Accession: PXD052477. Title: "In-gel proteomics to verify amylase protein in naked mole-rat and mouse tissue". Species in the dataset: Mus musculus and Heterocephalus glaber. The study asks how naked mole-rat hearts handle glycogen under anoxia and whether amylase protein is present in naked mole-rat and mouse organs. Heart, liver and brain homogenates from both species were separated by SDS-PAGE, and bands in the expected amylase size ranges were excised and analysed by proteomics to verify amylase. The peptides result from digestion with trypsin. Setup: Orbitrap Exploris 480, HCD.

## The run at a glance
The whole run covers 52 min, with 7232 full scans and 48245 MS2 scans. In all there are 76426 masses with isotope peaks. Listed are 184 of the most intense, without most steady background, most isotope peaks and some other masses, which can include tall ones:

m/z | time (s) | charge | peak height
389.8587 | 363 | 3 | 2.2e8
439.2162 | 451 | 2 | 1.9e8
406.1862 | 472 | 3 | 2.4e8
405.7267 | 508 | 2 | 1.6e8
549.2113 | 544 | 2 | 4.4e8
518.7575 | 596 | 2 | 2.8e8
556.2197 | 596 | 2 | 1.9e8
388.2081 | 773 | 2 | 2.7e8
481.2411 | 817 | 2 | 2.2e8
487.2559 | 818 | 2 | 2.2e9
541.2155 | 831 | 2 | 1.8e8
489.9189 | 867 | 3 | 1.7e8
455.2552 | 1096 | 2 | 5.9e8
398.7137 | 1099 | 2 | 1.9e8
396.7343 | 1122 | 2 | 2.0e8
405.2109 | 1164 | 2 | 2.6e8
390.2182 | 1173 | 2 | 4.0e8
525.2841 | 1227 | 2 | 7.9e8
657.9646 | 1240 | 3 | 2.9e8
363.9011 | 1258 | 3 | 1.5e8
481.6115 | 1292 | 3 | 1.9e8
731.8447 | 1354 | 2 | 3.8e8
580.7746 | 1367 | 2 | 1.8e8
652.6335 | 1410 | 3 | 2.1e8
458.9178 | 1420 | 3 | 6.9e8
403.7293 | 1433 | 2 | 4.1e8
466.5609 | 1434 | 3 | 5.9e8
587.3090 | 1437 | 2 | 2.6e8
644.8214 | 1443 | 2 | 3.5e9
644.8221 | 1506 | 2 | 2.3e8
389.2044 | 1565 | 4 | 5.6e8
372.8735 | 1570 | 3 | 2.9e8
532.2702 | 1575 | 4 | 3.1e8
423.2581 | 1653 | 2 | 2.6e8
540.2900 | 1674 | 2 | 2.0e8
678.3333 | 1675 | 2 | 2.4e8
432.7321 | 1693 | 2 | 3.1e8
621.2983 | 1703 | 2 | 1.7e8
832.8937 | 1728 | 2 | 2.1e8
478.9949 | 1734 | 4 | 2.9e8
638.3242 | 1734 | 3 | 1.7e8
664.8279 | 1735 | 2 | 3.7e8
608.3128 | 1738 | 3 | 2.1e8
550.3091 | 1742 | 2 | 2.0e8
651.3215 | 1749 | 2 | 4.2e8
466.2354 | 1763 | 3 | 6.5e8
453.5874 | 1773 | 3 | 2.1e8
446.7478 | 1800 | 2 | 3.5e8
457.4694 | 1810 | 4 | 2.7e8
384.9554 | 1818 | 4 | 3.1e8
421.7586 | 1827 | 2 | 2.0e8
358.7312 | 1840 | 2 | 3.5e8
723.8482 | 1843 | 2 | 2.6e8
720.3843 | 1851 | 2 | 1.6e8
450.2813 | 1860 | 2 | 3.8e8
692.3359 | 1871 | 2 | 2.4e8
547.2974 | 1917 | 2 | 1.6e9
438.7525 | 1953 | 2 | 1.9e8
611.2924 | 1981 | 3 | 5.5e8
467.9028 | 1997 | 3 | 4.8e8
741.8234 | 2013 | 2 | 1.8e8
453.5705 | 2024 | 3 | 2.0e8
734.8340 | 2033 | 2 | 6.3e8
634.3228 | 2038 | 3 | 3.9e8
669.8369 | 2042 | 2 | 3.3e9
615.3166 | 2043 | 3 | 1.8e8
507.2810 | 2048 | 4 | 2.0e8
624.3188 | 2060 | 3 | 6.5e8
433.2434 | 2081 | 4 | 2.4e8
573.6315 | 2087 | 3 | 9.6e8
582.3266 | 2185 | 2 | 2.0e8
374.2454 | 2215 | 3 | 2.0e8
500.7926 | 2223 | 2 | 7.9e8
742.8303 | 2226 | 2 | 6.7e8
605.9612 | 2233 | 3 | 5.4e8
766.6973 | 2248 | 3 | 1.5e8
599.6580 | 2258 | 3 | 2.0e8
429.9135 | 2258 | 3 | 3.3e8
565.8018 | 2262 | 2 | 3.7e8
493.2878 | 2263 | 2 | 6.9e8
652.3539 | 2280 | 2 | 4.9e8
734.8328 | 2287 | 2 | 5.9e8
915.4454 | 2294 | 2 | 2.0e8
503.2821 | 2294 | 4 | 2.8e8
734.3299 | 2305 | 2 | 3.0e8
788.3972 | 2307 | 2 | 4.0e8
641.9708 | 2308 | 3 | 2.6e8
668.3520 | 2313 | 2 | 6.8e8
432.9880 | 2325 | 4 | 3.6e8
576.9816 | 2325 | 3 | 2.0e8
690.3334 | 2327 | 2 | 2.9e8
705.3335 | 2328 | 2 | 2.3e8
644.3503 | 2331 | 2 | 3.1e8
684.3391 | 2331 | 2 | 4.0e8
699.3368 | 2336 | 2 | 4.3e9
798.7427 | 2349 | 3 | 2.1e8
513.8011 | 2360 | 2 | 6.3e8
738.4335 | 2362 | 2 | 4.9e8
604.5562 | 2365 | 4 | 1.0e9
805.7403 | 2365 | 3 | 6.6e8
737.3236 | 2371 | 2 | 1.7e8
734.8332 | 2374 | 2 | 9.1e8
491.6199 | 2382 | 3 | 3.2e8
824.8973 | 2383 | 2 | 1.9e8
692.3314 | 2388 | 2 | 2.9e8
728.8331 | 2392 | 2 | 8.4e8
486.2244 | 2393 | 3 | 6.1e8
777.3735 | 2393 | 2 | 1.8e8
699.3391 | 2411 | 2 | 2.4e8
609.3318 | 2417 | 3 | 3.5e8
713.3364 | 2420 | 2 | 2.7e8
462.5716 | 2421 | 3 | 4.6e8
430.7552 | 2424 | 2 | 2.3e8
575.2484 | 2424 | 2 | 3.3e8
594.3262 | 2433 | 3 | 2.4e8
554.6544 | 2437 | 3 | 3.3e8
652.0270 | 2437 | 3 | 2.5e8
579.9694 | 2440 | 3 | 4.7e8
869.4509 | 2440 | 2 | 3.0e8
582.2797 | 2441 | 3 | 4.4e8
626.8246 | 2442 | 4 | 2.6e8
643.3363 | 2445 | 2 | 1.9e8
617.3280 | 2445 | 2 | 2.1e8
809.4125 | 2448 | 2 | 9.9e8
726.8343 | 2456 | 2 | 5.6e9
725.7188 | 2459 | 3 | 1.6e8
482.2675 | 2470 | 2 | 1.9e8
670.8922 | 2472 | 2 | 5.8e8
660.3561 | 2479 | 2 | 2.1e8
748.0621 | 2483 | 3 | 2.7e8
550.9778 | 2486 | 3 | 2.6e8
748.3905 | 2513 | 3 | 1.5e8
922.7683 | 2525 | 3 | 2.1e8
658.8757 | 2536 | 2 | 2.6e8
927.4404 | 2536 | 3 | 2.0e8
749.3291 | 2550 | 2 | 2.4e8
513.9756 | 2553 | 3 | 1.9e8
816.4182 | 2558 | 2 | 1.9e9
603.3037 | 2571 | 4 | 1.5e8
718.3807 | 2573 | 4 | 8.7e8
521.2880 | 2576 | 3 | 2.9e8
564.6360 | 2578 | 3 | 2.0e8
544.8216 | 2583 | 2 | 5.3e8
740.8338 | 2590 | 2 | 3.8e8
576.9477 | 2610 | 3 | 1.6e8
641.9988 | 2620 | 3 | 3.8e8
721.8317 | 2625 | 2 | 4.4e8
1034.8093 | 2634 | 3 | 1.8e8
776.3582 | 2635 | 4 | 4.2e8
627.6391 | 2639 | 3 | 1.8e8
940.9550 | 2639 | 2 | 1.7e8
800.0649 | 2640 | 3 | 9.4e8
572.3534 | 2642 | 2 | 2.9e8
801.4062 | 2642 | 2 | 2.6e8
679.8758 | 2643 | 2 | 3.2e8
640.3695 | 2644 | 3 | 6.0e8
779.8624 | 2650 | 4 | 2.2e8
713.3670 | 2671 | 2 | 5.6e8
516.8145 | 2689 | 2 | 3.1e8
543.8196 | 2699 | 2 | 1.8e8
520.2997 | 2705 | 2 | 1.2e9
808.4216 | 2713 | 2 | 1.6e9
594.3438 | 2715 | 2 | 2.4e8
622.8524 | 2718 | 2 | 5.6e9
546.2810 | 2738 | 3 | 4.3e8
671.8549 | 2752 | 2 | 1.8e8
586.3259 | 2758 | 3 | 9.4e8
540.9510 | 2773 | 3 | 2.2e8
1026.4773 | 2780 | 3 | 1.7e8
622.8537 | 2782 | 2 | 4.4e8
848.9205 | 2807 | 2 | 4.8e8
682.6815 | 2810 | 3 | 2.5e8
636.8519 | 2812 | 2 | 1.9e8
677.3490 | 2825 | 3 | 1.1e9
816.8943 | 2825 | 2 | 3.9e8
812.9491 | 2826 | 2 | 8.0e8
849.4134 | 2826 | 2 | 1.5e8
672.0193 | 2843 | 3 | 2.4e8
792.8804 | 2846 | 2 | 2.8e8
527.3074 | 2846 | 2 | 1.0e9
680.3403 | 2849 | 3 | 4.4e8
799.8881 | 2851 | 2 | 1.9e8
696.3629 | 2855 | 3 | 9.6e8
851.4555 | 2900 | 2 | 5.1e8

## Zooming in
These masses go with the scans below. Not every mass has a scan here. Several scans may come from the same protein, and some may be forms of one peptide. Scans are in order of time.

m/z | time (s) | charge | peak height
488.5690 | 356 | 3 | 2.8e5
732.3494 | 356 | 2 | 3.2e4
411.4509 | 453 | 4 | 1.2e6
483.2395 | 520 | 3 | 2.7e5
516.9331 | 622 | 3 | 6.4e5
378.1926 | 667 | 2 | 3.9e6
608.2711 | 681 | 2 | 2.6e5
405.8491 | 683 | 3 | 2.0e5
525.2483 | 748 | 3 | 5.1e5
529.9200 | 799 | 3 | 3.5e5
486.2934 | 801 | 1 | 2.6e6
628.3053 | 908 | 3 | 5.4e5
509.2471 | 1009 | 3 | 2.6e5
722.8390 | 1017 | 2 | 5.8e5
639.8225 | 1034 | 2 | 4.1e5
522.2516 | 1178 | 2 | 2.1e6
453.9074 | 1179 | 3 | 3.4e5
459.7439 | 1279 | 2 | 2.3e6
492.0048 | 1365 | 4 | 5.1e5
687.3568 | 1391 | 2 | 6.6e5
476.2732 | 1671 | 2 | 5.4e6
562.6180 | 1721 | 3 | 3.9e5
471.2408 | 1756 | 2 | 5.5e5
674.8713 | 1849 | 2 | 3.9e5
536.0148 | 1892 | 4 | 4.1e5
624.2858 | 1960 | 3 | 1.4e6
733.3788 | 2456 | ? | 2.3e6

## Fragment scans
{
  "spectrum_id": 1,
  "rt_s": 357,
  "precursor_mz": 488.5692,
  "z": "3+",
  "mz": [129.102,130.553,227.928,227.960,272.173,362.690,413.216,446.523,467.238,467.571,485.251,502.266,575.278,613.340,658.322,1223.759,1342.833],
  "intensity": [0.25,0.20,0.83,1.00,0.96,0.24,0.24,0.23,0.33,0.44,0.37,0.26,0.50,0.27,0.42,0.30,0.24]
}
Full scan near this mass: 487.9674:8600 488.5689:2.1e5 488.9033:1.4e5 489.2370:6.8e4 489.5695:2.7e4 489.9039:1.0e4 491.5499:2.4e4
ID: AARGEKEM(+15.99)SSEPR
Conf.: very likely, 90%
From: Microtubule-associated protein 1A isoform X1 (Map1a, A0AAX6PWB8, Heterocephalus glaber)
Peaks accounted for: 272.173: y2, 362.690: b7-H2O^2, 467.238: b5-H2O, 485.251: b5, 575.278: y5, 613.340: b6

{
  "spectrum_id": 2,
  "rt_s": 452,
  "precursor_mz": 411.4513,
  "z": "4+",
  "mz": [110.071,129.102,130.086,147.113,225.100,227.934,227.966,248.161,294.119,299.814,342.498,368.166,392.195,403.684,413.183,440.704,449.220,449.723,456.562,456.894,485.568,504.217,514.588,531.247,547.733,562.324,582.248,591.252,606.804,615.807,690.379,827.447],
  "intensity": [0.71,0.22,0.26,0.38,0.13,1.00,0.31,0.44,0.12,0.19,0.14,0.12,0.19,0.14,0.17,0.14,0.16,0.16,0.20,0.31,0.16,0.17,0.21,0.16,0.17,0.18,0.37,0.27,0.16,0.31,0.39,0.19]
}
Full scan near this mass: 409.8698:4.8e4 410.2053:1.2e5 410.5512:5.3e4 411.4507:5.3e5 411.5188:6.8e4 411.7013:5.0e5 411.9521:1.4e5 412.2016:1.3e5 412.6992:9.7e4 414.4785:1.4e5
ID: TSSHSSQTHGAGGSITK
Conf.: near certain, 99%
From: Prelamin-A/C (Lmna, A0AAX6QQT5, Heterocephalus glaber)
Peaks accounted for: 110.071: Imm-H, 129.102: y1-H2O, 130.086: y1-NH3, 147.113: y1, 225.100: int(SH), 248.161: y2, 294.119: b6^2, 413.183: b4, 456.562: y14^3, 456.894: y14^3 M+1, 485.568: y15^3, 514.588: y16^3, 562.324: y6, 606.804: y13-H2O^2, 615.807: y13^2, 690.379: y8, 827.447: y9

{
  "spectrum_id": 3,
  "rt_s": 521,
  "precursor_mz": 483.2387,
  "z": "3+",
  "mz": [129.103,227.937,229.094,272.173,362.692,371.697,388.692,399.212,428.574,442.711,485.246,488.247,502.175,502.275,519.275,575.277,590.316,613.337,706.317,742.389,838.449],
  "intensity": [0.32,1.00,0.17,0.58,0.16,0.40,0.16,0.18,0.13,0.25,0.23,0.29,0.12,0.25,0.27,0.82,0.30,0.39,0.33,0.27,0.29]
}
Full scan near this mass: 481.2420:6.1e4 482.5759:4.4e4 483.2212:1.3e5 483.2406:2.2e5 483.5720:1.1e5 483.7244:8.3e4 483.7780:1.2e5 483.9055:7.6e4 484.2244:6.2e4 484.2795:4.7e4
Compared with scan 1, this peptide measures about 15.99 Da lighter. Shared peaks include scan 1's b5, b6, y2 and y5.
ID: AARGEKEMSSEPR
Conf.: near certain, 99%
From: Microtubule-associated protein 1A isoform X1 (Map1a, A0AAX6PWB8, Heterocephalus glaber)
Peaks accounted for: 272.173: y2, 362.692: b7-H2O^2, 371.697: b7^2, 485.246: b5, 488.247: y4, 575.277: y5, 613.337: b6, 706.317: y6, 742.389: b7

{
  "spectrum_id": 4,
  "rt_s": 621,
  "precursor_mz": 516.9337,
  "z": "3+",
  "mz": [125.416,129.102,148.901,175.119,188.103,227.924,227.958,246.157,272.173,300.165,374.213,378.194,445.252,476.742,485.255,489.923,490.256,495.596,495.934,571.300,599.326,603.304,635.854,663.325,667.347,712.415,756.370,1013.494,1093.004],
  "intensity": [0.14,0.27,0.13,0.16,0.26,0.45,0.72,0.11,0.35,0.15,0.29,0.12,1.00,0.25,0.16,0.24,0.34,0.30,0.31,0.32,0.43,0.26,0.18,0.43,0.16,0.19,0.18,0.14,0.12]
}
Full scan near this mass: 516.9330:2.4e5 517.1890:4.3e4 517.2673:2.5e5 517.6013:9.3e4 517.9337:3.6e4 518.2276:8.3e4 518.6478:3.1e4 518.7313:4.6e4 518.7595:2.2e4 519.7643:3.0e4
ID: NTKKEGDLM(+15.99)AAQAR
Conf.: near certain, 99%
From: Prelamin-A/C (Lmna, A0AAX6QQT5, Heterocephalus glaber)
Peaks accounted for: 175.119: y1, 188.103: a2, 246.157: y2, 374.213: y3, 445.252: y4, 495.596: p-CH4SO^3, 495.934: p-CH4SO^3 M+1, 571.300: y11-CH4SO^2, 599.326: y6-CH4SO, 603.304: y11^2, 663.325: y6, 667.347: y12^2, 712.415: y7-CH4SO

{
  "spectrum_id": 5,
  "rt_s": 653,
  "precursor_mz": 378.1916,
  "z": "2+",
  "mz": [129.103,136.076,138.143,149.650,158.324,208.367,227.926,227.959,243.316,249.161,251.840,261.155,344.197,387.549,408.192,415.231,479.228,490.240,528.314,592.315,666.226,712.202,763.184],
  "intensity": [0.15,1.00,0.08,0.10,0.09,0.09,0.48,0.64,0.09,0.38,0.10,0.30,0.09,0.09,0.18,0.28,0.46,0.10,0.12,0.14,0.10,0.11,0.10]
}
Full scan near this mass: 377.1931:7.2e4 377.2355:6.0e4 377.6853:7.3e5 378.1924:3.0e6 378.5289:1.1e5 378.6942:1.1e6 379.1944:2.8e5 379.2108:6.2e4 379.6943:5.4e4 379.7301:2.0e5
ID: unidentified

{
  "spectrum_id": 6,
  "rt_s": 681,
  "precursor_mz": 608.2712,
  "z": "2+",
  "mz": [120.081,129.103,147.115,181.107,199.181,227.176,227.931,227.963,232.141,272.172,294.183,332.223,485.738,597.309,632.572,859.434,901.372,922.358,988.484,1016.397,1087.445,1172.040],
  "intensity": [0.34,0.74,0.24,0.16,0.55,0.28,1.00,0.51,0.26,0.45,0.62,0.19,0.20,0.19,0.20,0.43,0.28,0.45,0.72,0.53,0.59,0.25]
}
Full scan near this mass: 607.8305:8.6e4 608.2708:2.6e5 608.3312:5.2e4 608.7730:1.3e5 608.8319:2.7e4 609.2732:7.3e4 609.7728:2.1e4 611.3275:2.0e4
ID: KADGSC(+57.02)STDFK
Conf.: near certain, 99%
From: Inositol-trisphosphate 3-kinase A (Itpka, Q8R071, Mus musculus)
Peaks accounted for: 120.081: Imm-F, 129.103: y1-H2O, 147.115: y1, 294.183: y2, 901.372: y8, 922.358: b9, 1016.397: y9, 1087.445: y10

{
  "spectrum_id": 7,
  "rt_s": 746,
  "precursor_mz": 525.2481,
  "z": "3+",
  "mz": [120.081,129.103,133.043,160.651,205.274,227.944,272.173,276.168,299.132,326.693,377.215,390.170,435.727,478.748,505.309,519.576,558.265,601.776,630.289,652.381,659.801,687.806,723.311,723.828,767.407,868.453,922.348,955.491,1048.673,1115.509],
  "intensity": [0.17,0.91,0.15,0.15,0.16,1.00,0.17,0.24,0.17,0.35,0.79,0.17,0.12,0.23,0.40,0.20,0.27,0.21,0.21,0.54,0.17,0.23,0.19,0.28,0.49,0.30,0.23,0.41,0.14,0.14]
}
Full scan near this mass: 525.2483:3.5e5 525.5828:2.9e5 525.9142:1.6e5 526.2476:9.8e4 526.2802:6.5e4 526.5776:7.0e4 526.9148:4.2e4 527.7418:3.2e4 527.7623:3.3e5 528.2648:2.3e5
Against scan 6, this peptide measures about 358.19 Da heavier. Recurring here: scan 6's b9. Moved by the same mass: scan 6's y1 to 505.309 (y4 here), y2 to 652.381 (y5 here).
ID: KADGSC(+57.02)STDFKTTR
Conf.: near certain, 99%
From: Inositol-trisphosphate 3-kinase A (Itpka, Q8R071, Mus musculus)
Peaks accounted for: 120.081: Imm-F, 133.043: Imm-C(cam), 276.168: y2, 326.693: y5^2, 377.215: y3, 505.309: y4, 519.576: p-NH3^3, 558.265: y9^2, 601.776: y10^2, 630.289: y11^2, 652.381: y5, 687.806: y12^2, 723.311: y13^2, 767.407: y6, 868.453: y7, 922.348: b9, 955.491: y8, 1115.509: y9

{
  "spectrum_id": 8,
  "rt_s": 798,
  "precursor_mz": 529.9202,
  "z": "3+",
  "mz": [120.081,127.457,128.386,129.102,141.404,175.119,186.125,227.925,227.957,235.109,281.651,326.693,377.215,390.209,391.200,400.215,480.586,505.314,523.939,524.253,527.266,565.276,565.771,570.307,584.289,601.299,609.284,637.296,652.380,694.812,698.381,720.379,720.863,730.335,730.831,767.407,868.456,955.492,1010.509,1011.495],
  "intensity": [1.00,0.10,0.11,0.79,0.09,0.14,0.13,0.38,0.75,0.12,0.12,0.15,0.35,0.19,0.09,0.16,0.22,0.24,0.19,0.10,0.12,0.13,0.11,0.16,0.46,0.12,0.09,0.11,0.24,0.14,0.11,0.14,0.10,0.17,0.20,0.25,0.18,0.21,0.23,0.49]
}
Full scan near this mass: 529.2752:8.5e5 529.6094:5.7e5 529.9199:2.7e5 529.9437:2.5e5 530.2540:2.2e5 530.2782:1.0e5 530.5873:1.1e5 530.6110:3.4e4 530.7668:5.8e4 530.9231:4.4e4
Relative to scan 7, the neutral mass is about 14.02 Da heavier. Shared peaks include scan 7's y3, y4, y5, y5^2, y6, y7 and y8. Moved by the same mass, divided by the ion's charge: that scan's y9^2 to 565.276, y11^2 to 637.296, y12^2 to 694.812, y13^2 to 730.335.
ID: KADGSC(+71.04)STDFKTTR
Conf.: very likely, 90%
From: Inositol-trisphosphate 3-kinase A (Itpka, Q8R071, Mus musculus)
Peaks accounted for: 120.081: Imm-F, 175.119: y1, 326.693: y5^2, 377.215: y3, 391.200: int(DFK), 505.314: y4, 524.253: p-NH3^3, 565.276: y9^2, 637.296: y11^2, 652.380: y5, 694.812: y12^2, 730.335: y13^2, 730.831: y13^2 M+1, 767.407: y6, 868.456: y7, 955.492: y8

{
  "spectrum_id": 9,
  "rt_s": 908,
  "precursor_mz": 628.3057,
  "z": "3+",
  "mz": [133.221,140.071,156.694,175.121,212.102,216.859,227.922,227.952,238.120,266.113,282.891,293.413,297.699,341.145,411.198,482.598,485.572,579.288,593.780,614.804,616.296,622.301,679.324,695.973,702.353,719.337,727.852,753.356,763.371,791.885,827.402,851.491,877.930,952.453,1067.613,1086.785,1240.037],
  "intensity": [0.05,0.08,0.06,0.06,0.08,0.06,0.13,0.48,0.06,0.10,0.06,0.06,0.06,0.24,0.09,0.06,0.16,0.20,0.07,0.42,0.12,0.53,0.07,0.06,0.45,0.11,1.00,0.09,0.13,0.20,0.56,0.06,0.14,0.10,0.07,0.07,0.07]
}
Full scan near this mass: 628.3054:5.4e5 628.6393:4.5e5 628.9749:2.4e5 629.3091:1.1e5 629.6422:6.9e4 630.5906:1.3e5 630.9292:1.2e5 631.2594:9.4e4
ID: QTAGAPEAPSRDPQNTSR
Conf.: near certain, 99%
From: Phostensin (Ppp1r18, A0AAX6PAH7, Heterocephalus glaber)
Peaks accounted for: 175.121: y1, 212.102: b2-H2O, 341.145: b4-NH3, 411.198: b5-H2O, 579.288: y10^2, 614.804: y11^2, 622.301: p-H2O^3, 679.324: y12^2, 702.353: y6, 719.337: y13-NH3^2, 727.852: y13^2, 763.371: y14^2, 791.885: y15^2, 827.402: y16^2, 877.930: y17^2

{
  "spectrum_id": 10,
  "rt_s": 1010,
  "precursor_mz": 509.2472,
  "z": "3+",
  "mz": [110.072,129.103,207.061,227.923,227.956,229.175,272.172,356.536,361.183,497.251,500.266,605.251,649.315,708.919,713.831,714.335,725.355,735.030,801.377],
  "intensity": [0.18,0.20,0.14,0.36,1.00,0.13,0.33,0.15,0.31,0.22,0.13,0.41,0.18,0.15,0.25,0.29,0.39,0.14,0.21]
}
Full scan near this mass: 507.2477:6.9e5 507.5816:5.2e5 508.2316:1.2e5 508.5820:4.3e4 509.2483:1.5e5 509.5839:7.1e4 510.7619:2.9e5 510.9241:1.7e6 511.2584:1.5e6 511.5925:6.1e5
ID: VEQRPDPVEDGER
Conf.: very likely, 90%
From: Phostensin (Ppp1r18, A0AAX6PAH7, Heterocephalus glaber)
Peaks accounted for: 361.183: y3, 605.251: y5, 649.315: y11^2, 713.831: y12^2, 714.335: y12^2 M+1, 725.355: b6, 801.377: y7

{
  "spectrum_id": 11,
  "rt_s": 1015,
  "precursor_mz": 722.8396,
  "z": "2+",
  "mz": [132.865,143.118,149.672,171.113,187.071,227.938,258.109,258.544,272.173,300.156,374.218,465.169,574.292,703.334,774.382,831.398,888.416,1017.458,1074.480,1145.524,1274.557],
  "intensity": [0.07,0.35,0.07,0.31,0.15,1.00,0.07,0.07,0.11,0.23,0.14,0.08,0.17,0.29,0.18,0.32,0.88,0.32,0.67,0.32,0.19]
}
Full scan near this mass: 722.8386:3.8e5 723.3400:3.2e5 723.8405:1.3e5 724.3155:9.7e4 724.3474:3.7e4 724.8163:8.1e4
ID: AVEAGEGGAEAEAGAR
Conf.: near certain, 99%
From: Phostensin (Ppp1r18, A0AAX6PAH7, Heterocephalus glaber)
Peaks accounted for: 143.118: a2, 171.113: b2, 187.071: int(GE), 258.109: int(EAG), 300.156: b3, 374.218: y4, 574.292: y6, 703.334: y7, 774.382: y8, 831.398: y9, 888.416: y10, 1017.458: y11, 1074.480: y12, 1145.524: y13, 1274.557: y14

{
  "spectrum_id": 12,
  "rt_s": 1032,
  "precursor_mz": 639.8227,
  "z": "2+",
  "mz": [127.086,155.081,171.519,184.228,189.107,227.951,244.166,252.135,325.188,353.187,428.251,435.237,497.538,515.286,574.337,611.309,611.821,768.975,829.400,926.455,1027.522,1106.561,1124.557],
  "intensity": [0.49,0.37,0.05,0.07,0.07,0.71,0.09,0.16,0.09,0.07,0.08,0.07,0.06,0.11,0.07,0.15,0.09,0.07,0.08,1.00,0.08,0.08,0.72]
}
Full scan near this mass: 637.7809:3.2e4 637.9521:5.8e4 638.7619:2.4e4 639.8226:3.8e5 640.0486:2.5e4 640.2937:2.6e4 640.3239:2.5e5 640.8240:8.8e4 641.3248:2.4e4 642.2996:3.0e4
ID: GPPTPGQESPSPK
Conf.: near certain, 99%
From: Microtubule-associated protein 1A isoform X1 (Map1a, A0AAX6PWB8, Heterocephalus glaber)
Peaks accounted for: 127.086: a2, 155.081: b2, 244.166: y2, 252.135: b3, 325.188: a4, 353.187: b4, 428.251: y4, 515.286: y5, 611.309: y12^2, 829.400: y8, 926.455: y9, 1027.522: y10, 1106.561: y11-H2O, 1124.557: y11

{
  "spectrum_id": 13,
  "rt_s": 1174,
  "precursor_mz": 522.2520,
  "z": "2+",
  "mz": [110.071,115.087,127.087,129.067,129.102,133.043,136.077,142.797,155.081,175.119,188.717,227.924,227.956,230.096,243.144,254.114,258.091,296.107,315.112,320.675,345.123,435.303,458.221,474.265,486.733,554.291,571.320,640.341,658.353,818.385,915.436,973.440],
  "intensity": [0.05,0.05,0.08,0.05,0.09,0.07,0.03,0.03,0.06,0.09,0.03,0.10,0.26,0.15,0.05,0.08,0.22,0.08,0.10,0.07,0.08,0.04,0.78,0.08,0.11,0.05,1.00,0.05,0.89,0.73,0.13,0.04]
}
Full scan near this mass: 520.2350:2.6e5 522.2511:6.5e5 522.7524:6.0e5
ID: AGPC(+57.02)SPGLER
Conf.: near certain, 99%
From: Inositol-trisphosphate 3-kinase A (Itpka, Q8R071, Mus musculus)
Peaks accounted for: 127.087: int(GP-CO), 129.067: b2, 133.043: Imm-C(cam), 155.081: int(GP), 175.119: y1, 230.096: int(PC(+57.02)-CO), 258.091: int(PC(+57.02)), 315.112: int(GPC(+57.02)), 320.675: y6-H2O^2, 345.123: int(PC(+57.02)S), 458.221: y8^2, 474.265: y4, 486.733: y9^2, 554.291: y5-NH3, 571.320: y5, 640.341: y6-H2O, 658.353: y6, 818.385: y7, 915.436: y8

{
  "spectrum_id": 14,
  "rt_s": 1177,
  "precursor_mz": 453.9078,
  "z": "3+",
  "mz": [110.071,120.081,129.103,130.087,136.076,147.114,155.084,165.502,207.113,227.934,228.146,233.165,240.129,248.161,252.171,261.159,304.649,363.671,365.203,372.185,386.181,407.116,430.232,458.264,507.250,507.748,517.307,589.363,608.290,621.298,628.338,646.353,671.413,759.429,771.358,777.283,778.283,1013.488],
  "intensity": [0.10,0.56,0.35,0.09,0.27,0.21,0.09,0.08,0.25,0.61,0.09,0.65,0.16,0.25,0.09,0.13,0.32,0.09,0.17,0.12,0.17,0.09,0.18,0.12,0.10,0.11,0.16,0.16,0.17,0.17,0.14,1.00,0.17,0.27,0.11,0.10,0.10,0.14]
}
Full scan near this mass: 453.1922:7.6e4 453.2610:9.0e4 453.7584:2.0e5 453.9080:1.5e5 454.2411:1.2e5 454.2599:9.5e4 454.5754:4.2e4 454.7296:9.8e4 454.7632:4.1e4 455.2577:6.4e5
ID: ARHNEYLEVTK
Conf.: near certain, 99%
From: Microtubule-associated protein 1A isoform X1 (Map1a, A0AAX6PWB8, Heterocephalus glaber)
Peaks accounted for: 110.071: Imm-H, 129.103: y1-H2O, 130.087: y1-NH3, 136.076: Imm-Y, 147.114: y1, 228.146: b2, 240.129: b4^2, 248.161: y2, 304.649: b5^2, 365.203: b3, 386.181: b6^2, 458.264: y4-H2O, 507.250: b8^2, 507.748: b8^2 M+1, 589.363: y5, 608.290: b5, 771.358: b6, 1013.488: b8

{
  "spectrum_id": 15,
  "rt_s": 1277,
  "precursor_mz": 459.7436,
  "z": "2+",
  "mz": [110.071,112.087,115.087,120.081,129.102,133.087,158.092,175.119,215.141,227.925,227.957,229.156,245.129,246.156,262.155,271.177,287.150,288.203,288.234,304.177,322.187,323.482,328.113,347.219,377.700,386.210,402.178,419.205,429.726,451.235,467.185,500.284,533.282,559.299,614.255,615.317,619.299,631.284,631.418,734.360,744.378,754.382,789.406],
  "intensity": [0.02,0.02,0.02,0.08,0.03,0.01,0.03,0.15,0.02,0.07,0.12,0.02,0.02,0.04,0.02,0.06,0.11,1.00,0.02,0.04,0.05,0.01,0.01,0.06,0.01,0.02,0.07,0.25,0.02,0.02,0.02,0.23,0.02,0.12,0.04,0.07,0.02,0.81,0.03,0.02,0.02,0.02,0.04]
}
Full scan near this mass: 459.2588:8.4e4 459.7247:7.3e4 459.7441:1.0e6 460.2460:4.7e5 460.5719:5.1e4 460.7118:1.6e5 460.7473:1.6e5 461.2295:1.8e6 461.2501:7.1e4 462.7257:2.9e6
ID: FRDPDLR
Conf.: near certain, 99%
From: RNA binding protein fox-1 homolog 1 (Rbfox1, Q9JJ43, Mus musculus) (or a close relative)
Peaks accounted for: 112.087: Imm-R-NH3, 120.081: Imm-F, 158.092: y1-NH3, 175.119: y1, 271.177: y2-NH3, 287.150: b2-NH3, 288.203: y2, 304.177: b2, 328.113: int(DPD), 377.700: y6-NH3^2, 386.210: y6^2, 402.178: b3-NH3, 419.205: b3, 451.235: p-NH3^2, 500.284: y4, 614.255: b5-NH3, 631.284: b5, 754.382: y6-NH3

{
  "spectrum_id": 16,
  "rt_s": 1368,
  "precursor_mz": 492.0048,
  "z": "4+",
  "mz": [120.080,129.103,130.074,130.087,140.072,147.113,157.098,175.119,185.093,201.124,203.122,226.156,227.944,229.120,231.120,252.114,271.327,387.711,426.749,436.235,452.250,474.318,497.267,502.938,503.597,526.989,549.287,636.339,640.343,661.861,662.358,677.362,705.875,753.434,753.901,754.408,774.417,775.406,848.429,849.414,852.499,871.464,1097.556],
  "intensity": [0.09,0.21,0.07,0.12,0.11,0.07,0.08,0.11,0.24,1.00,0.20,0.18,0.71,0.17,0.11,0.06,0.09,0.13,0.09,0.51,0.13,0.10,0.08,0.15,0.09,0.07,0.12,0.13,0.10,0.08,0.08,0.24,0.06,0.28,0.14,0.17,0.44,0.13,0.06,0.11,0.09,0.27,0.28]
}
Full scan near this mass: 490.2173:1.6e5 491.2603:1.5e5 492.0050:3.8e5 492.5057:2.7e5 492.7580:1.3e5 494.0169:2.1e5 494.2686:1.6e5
ID: DIETPSPKPEPPGSTEKR
Conf.: very likely, 90%
From: Phostensin (Ppp1r18, A0AAX6PAH7, Heterocephalus glaber)
Peaks accounted for: 157.098: int(PS-CO), 175.119: y1, 185.093: int(PS), 201.124: a2, 226.156: int(PK), 229.120: b2, 387.711: y7^2, 436.235: y8^2, 452.250: int(PKPE), 502.938: y14^3, 549.287: y10^2, 636.339: int(PSPKPE), 661.861: y12^2, 662.358: y12^2 M+1, 677.362: y6, 753.901: y14^2, 754.408: y14^2 M+1, 774.417: y7, 871.464: y8, 1097.556: y10

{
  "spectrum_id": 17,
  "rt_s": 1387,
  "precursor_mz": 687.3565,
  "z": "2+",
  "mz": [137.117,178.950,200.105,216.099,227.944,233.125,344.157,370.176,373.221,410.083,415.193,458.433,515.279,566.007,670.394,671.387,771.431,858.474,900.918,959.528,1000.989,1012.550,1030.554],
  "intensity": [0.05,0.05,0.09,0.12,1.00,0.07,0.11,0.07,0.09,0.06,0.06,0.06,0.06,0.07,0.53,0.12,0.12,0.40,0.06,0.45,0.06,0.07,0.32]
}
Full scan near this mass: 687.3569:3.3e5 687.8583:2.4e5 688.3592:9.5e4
ID: SGAQATSTPLSPTR
Conf.: near certain, 99%
From: Prelamin-A/C (Lmna, A0AAX6QQT5, Heterocephalus glaber)
Peaks accounted for: 200.105: int(AQ), 216.099: b3, 344.157: b4, 373.221: y3, 415.193: b5, 670.394: y6, 771.431: y7, 858.474: y8, 959.528: y9, 1012.550: y10-H2O, 1030.554: y10

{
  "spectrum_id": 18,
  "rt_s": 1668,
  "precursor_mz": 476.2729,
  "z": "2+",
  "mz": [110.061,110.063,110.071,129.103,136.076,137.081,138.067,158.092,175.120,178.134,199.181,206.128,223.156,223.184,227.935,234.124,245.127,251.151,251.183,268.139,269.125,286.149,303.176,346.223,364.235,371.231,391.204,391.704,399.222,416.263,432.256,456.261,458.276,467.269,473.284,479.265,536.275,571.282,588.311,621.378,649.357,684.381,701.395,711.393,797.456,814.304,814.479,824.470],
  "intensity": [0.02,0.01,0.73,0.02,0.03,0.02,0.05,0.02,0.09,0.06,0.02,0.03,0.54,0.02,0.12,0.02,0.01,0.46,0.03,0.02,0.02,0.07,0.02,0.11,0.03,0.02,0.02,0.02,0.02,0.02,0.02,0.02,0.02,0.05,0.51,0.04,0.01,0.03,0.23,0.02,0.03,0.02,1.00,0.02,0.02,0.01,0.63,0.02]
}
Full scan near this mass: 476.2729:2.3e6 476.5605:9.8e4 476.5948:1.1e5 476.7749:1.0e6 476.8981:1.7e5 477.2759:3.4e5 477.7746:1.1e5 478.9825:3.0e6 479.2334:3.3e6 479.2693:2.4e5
ID: HLLDGIQR
Conf.: near certain, 99%
From: Cysteine sulfinic acid decarboxylase (Csad, Q9DBE0, Mus musculus)
Peaks accounted for: 110.071: Imm-H, 158.092: y1-NH3, 175.120: y1, 223.156: a2, 251.151: b2, 286.149: y2-NH3, 303.176: y2, 346.223: b3-H2O, 364.235: b3, 399.222: int(LLDG), 416.263: y3, 456.261: y4-NH3, 467.269: p-H2O^2, 473.284: y4, 479.265: b4, 571.282: y5-NH3, 588.311: y5, 701.395: y6, 797.456: y7-NH3, 814.479: y7

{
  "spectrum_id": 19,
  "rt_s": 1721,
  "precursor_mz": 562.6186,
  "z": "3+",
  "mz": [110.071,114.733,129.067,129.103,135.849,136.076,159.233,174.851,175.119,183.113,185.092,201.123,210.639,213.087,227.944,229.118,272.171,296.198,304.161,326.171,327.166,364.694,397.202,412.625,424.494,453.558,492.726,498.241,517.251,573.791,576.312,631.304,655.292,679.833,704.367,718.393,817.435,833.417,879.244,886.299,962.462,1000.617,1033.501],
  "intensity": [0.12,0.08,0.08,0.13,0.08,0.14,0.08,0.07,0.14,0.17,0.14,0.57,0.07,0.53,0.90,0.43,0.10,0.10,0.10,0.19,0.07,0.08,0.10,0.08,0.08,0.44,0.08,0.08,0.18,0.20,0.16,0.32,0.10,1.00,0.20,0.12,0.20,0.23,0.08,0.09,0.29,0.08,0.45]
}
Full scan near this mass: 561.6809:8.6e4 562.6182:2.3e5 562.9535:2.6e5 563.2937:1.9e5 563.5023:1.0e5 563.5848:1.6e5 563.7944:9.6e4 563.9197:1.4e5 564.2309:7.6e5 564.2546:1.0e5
ID: EVVPDIAEEQGSKER
Conf.: near certain, 99%
From: Microtubule-associated protein 1A isoform X1 (Map1a, A0AAX6PWB8, Heterocephalus glaber)
Peaks accounted for: 175.119: y1, 185.092: int(PD-CO), 201.123: a2, 213.087: int(PD), 229.118: b2, 296.198: int(VVP), 304.161: y2, 326.171: int(PDI), 453.558: y12^3, 517.251: y9^2, 573.791: y10^2, 576.312: y5, 631.304: y11^2, 655.292: int(PDIAEE), 679.833: y12^2, 704.367: y6, 833.417: y7, 962.462: y8, 1033.501: y9

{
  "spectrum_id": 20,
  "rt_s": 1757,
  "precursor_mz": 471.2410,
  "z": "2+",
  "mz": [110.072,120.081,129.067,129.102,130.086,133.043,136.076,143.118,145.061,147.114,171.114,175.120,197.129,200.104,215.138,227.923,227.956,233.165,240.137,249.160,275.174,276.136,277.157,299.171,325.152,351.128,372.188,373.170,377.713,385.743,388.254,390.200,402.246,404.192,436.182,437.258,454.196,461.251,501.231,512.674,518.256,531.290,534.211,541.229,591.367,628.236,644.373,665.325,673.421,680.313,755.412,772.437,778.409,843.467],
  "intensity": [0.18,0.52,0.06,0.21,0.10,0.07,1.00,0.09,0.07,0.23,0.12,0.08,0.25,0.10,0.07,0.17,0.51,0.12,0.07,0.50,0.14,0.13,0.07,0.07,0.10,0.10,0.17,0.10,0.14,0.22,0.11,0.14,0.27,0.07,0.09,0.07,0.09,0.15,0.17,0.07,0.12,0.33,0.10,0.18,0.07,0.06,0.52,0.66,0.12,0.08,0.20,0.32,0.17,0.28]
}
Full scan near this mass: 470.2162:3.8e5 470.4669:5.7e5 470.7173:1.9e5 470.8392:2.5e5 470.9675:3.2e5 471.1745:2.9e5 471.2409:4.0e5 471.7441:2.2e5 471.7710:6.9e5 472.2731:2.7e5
ID: YLFQQDK
Conf.: near certain, 98%
From: Cysteine sulfinic acid decarboxylase (Csad, Q9DBE0, Mus musculus) (or a close relative)
Peaks accounted for: 120.081: Imm-F, 129.102: y1-H2O, 130.086: y1-NH3, 136.076: Imm-Y, 147.114: y1, 249.160: a2, 277.157: b2, 372.188: y3-H2O, 373.170: y3-NH3, 390.200: y3, 404.192: int(FQQ), 501.231: y4-NH3, 518.256: y4, 665.325: y5, 778.409: y6

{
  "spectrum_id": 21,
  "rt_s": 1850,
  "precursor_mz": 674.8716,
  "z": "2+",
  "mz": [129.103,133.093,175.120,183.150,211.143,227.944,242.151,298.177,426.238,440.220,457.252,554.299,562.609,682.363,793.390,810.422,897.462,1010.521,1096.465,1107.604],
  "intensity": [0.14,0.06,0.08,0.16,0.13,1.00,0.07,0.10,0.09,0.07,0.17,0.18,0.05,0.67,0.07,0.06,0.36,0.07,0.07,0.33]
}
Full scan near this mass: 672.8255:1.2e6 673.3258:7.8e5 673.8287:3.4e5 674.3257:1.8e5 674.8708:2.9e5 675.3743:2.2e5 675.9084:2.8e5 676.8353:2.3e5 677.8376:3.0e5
ID: GALPLSQPQPGQR
Conf.: near certain, 99%
From: Intracellular hyaluronan-binding protein 4 isoform X1 (Habp4, A0AAX6P8J6, Heterocephalus glaber)
Peaks accounted for: 175.120: y1, 183.150: int(LP-CO), 211.143: int(LP), 242.151: b3, 298.177: int(PLS), 426.238: int(PLSQ), 440.220: y4-NH3, 457.252: y4, 554.299: y10^2, 682.363: y6, 793.390: y7-NH3, 810.422: y7, 897.462: y8, 1010.521: y9, 1107.604: y10

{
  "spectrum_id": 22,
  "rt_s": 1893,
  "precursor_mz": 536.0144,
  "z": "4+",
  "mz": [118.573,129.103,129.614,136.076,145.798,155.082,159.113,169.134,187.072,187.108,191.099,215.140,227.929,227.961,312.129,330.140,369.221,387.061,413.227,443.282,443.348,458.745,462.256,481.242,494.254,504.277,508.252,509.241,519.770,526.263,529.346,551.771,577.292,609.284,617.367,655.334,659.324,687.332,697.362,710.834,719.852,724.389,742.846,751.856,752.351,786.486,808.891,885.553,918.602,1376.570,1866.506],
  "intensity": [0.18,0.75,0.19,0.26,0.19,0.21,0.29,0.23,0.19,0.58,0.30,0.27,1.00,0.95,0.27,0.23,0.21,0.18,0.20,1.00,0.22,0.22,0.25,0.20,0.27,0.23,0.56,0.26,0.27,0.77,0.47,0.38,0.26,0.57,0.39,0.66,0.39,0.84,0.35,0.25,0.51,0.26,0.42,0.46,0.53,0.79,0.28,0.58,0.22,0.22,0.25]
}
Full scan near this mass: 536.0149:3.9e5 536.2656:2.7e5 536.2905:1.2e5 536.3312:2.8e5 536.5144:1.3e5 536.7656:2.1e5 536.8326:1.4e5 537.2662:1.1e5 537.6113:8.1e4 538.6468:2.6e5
ID: QGGSPVIEGVDDAKEM(+15.99)VHTR
Conf.: near certain, 99%
From: Unconventional myosin-Va (Myo5a, A0AAX6T884, Heterocephalus glaber)
Peaks accounted for: 312.129: b4-H2O, 330.140: b4, 413.227: y3, 458.745: y7^2, 462.256: y8-CH4SO^2, 494.254: y8^2, 508.252: b6-H2O, 509.241: b6-NH3, 519.770: y9-CH4SO^2, 526.263: b6, 551.771: y9^2, 609.284: y10^2, 655.334: y12-CH4SO^2, 659.324: y5, 687.332: y12^2, 719.852: y13-CH4SO^2, 742.846: y13-H2O^2, 751.856: y13^2, 752.351: y13^2 M+1

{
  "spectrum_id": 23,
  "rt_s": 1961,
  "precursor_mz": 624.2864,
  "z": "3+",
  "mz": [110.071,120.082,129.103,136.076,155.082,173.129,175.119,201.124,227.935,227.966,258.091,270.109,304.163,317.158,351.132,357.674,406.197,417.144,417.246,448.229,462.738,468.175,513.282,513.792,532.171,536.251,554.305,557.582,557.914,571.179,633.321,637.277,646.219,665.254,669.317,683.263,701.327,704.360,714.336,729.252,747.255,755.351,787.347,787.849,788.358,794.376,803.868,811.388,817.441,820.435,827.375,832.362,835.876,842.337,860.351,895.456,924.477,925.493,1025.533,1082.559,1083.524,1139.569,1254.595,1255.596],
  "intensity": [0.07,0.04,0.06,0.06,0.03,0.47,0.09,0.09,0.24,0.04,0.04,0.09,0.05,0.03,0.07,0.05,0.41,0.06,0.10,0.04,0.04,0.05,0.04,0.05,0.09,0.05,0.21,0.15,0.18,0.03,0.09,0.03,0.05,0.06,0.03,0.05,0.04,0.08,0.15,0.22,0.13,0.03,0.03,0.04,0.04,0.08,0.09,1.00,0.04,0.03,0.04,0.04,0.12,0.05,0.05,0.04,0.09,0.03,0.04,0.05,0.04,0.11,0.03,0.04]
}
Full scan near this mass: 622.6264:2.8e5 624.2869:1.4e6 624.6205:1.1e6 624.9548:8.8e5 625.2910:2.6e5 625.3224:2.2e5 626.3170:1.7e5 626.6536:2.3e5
ID: SLPGDM(+15.99)DGGTLPC(+57.02)HLER
Conf.: near certain, 99%
From: Microtubule-associated protein 1A isoform X1 (Map1a, A0AAX6PWB8, Heterocephalus glaber)
Peaks accounted for: 110.071: Imm-H, 155.082: int(PG), 173.129: a2, 175.119: y1, 201.124: b2, 258.091: int(PC(+57.02)), 270.109: int(PGD), 304.163: y2, 357.674: y5^2, 406.197: y6^2, 417.144: int(PGDM(+15.99)), 417.246: y3, 462.738: y7^2, 532.171: int(PGDM(+15.99)D), 554.305: y4, 557.582: y15^3, 557.914: y15^3 M+1, 637.277: int(PC(+57.02)HLE), 669.317: y12-CH4SO^2, 701.327: y12^2, 714.336: y5, 787.347: y14^2, 787.849: y14^2 M+1, 794.376: y6-NH3, 803.868: y15-CH4SO^2, 811.388: y6, 835.876: y15^2, 924.477: y7, 1025.533: y8, 1082.559: y9, 1139.569: y10, 1254.595: y11, 1255.596: y11 M+1

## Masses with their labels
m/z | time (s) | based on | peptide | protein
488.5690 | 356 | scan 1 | AARGEKEM(+15.99)SSEPR | Map1a
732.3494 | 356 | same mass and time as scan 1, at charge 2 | AARGEKEM(+15.99)SSEPR | Map1a
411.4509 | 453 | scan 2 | TSSHSSQTHGAGGSITK | Lmna
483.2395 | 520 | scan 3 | AARGEKEMSSEPR | Map1a
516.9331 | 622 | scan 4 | NTKKEGDLM(+15.99)AAQAR | Lmna
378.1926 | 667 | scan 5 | unknown | -
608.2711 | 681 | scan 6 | KADGSC(+57.02)STDFK | Itpka
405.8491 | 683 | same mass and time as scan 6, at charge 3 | KADGSC(+57.02)STDFK | Itpka
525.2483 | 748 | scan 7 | KADGSC(+57.02)STDFKTTR | Itpka
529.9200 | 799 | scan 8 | KADGSC(+71.04)STDFKTTR | Itpka
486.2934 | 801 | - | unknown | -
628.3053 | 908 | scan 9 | QTAGAPEAPSRDPQNTSR | Ppp1r18
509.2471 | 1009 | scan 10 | VEQRPDPVEDGER | Ppp1r18
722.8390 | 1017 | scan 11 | AVEAGEGGAEAEAGAR | Ppp1r18
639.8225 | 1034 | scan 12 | GPPTPGQESPSPK | Map1a
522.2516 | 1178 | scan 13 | AGPC(+57.02)SPGLER | Itpka
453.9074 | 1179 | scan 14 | ARHNEYLEVTK | Map1a
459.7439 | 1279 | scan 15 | FRDPDLR | Rbfox1 (or a close relative)
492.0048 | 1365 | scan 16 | DIETPSPKPEPPGSTEKR | Ppp1r18
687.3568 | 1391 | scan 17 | SGAQATSTPLSPTR | Lmna
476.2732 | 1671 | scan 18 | HLLDGIQR | Csad
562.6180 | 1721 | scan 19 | EVVPDIAEEQGSKER | Map1a
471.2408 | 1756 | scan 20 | YLFQQDK | Csad (or a close relative)
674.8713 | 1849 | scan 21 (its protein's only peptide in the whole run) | GALPLSQPQPGQR | Habp4 (rests on one peptide)
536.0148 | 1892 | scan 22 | QGGSPVIEGVDDAKEM(+15.99)VHTR | Myo5a
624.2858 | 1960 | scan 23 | SLPGDM(+15.99)DGGTLPC(+57.02)HLER | Map1a
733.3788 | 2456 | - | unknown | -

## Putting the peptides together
- Scans 1, 3, 12, 14, 19 and 23: 5 peptides of Microtubule-associated protein 1A isoform X1 (Map1a, A0AAX6PWB8, Heterocephalus glaber). These scans cover residues 728-740, 827-841, 2102-2114, 2494-2504 and 2603-2619 of its 3084 residues.
- Scans 2, 4 and 17: 3 peptides of Prelamin-A/C (Lmna, A0AAX6QQT5, Heterocephalus glaber). These scans cover residues 12-25, 120-133 and 402-418 of its 613 residues.
- Scans 6, 7, 8 and 13: 3 peptides of Inositol-trisphosphate 3-kinase A (Itpka, Q8R071, Mus musculus). These scans cover residues 16-25 and 335-348 of its 459 residues.
- Scans 9, 10, 11 and 16: 4 peptides of Phostensin (Ppp1r18, A0AAX6PAH7, Heterocephalus glaber). These scans cover residues 275-292, 297-309, 333-350 and 355-370 of its 592 residues.
- Scans 18 and 20: 2 peptides of Cysteine sulfinic acid decarboxylase (Csad, Q9DBE0, Mus musculus). These scans cover residues 288-295 and 335-341 of its 493 residues. 1 of the peptides could also come from a close relative.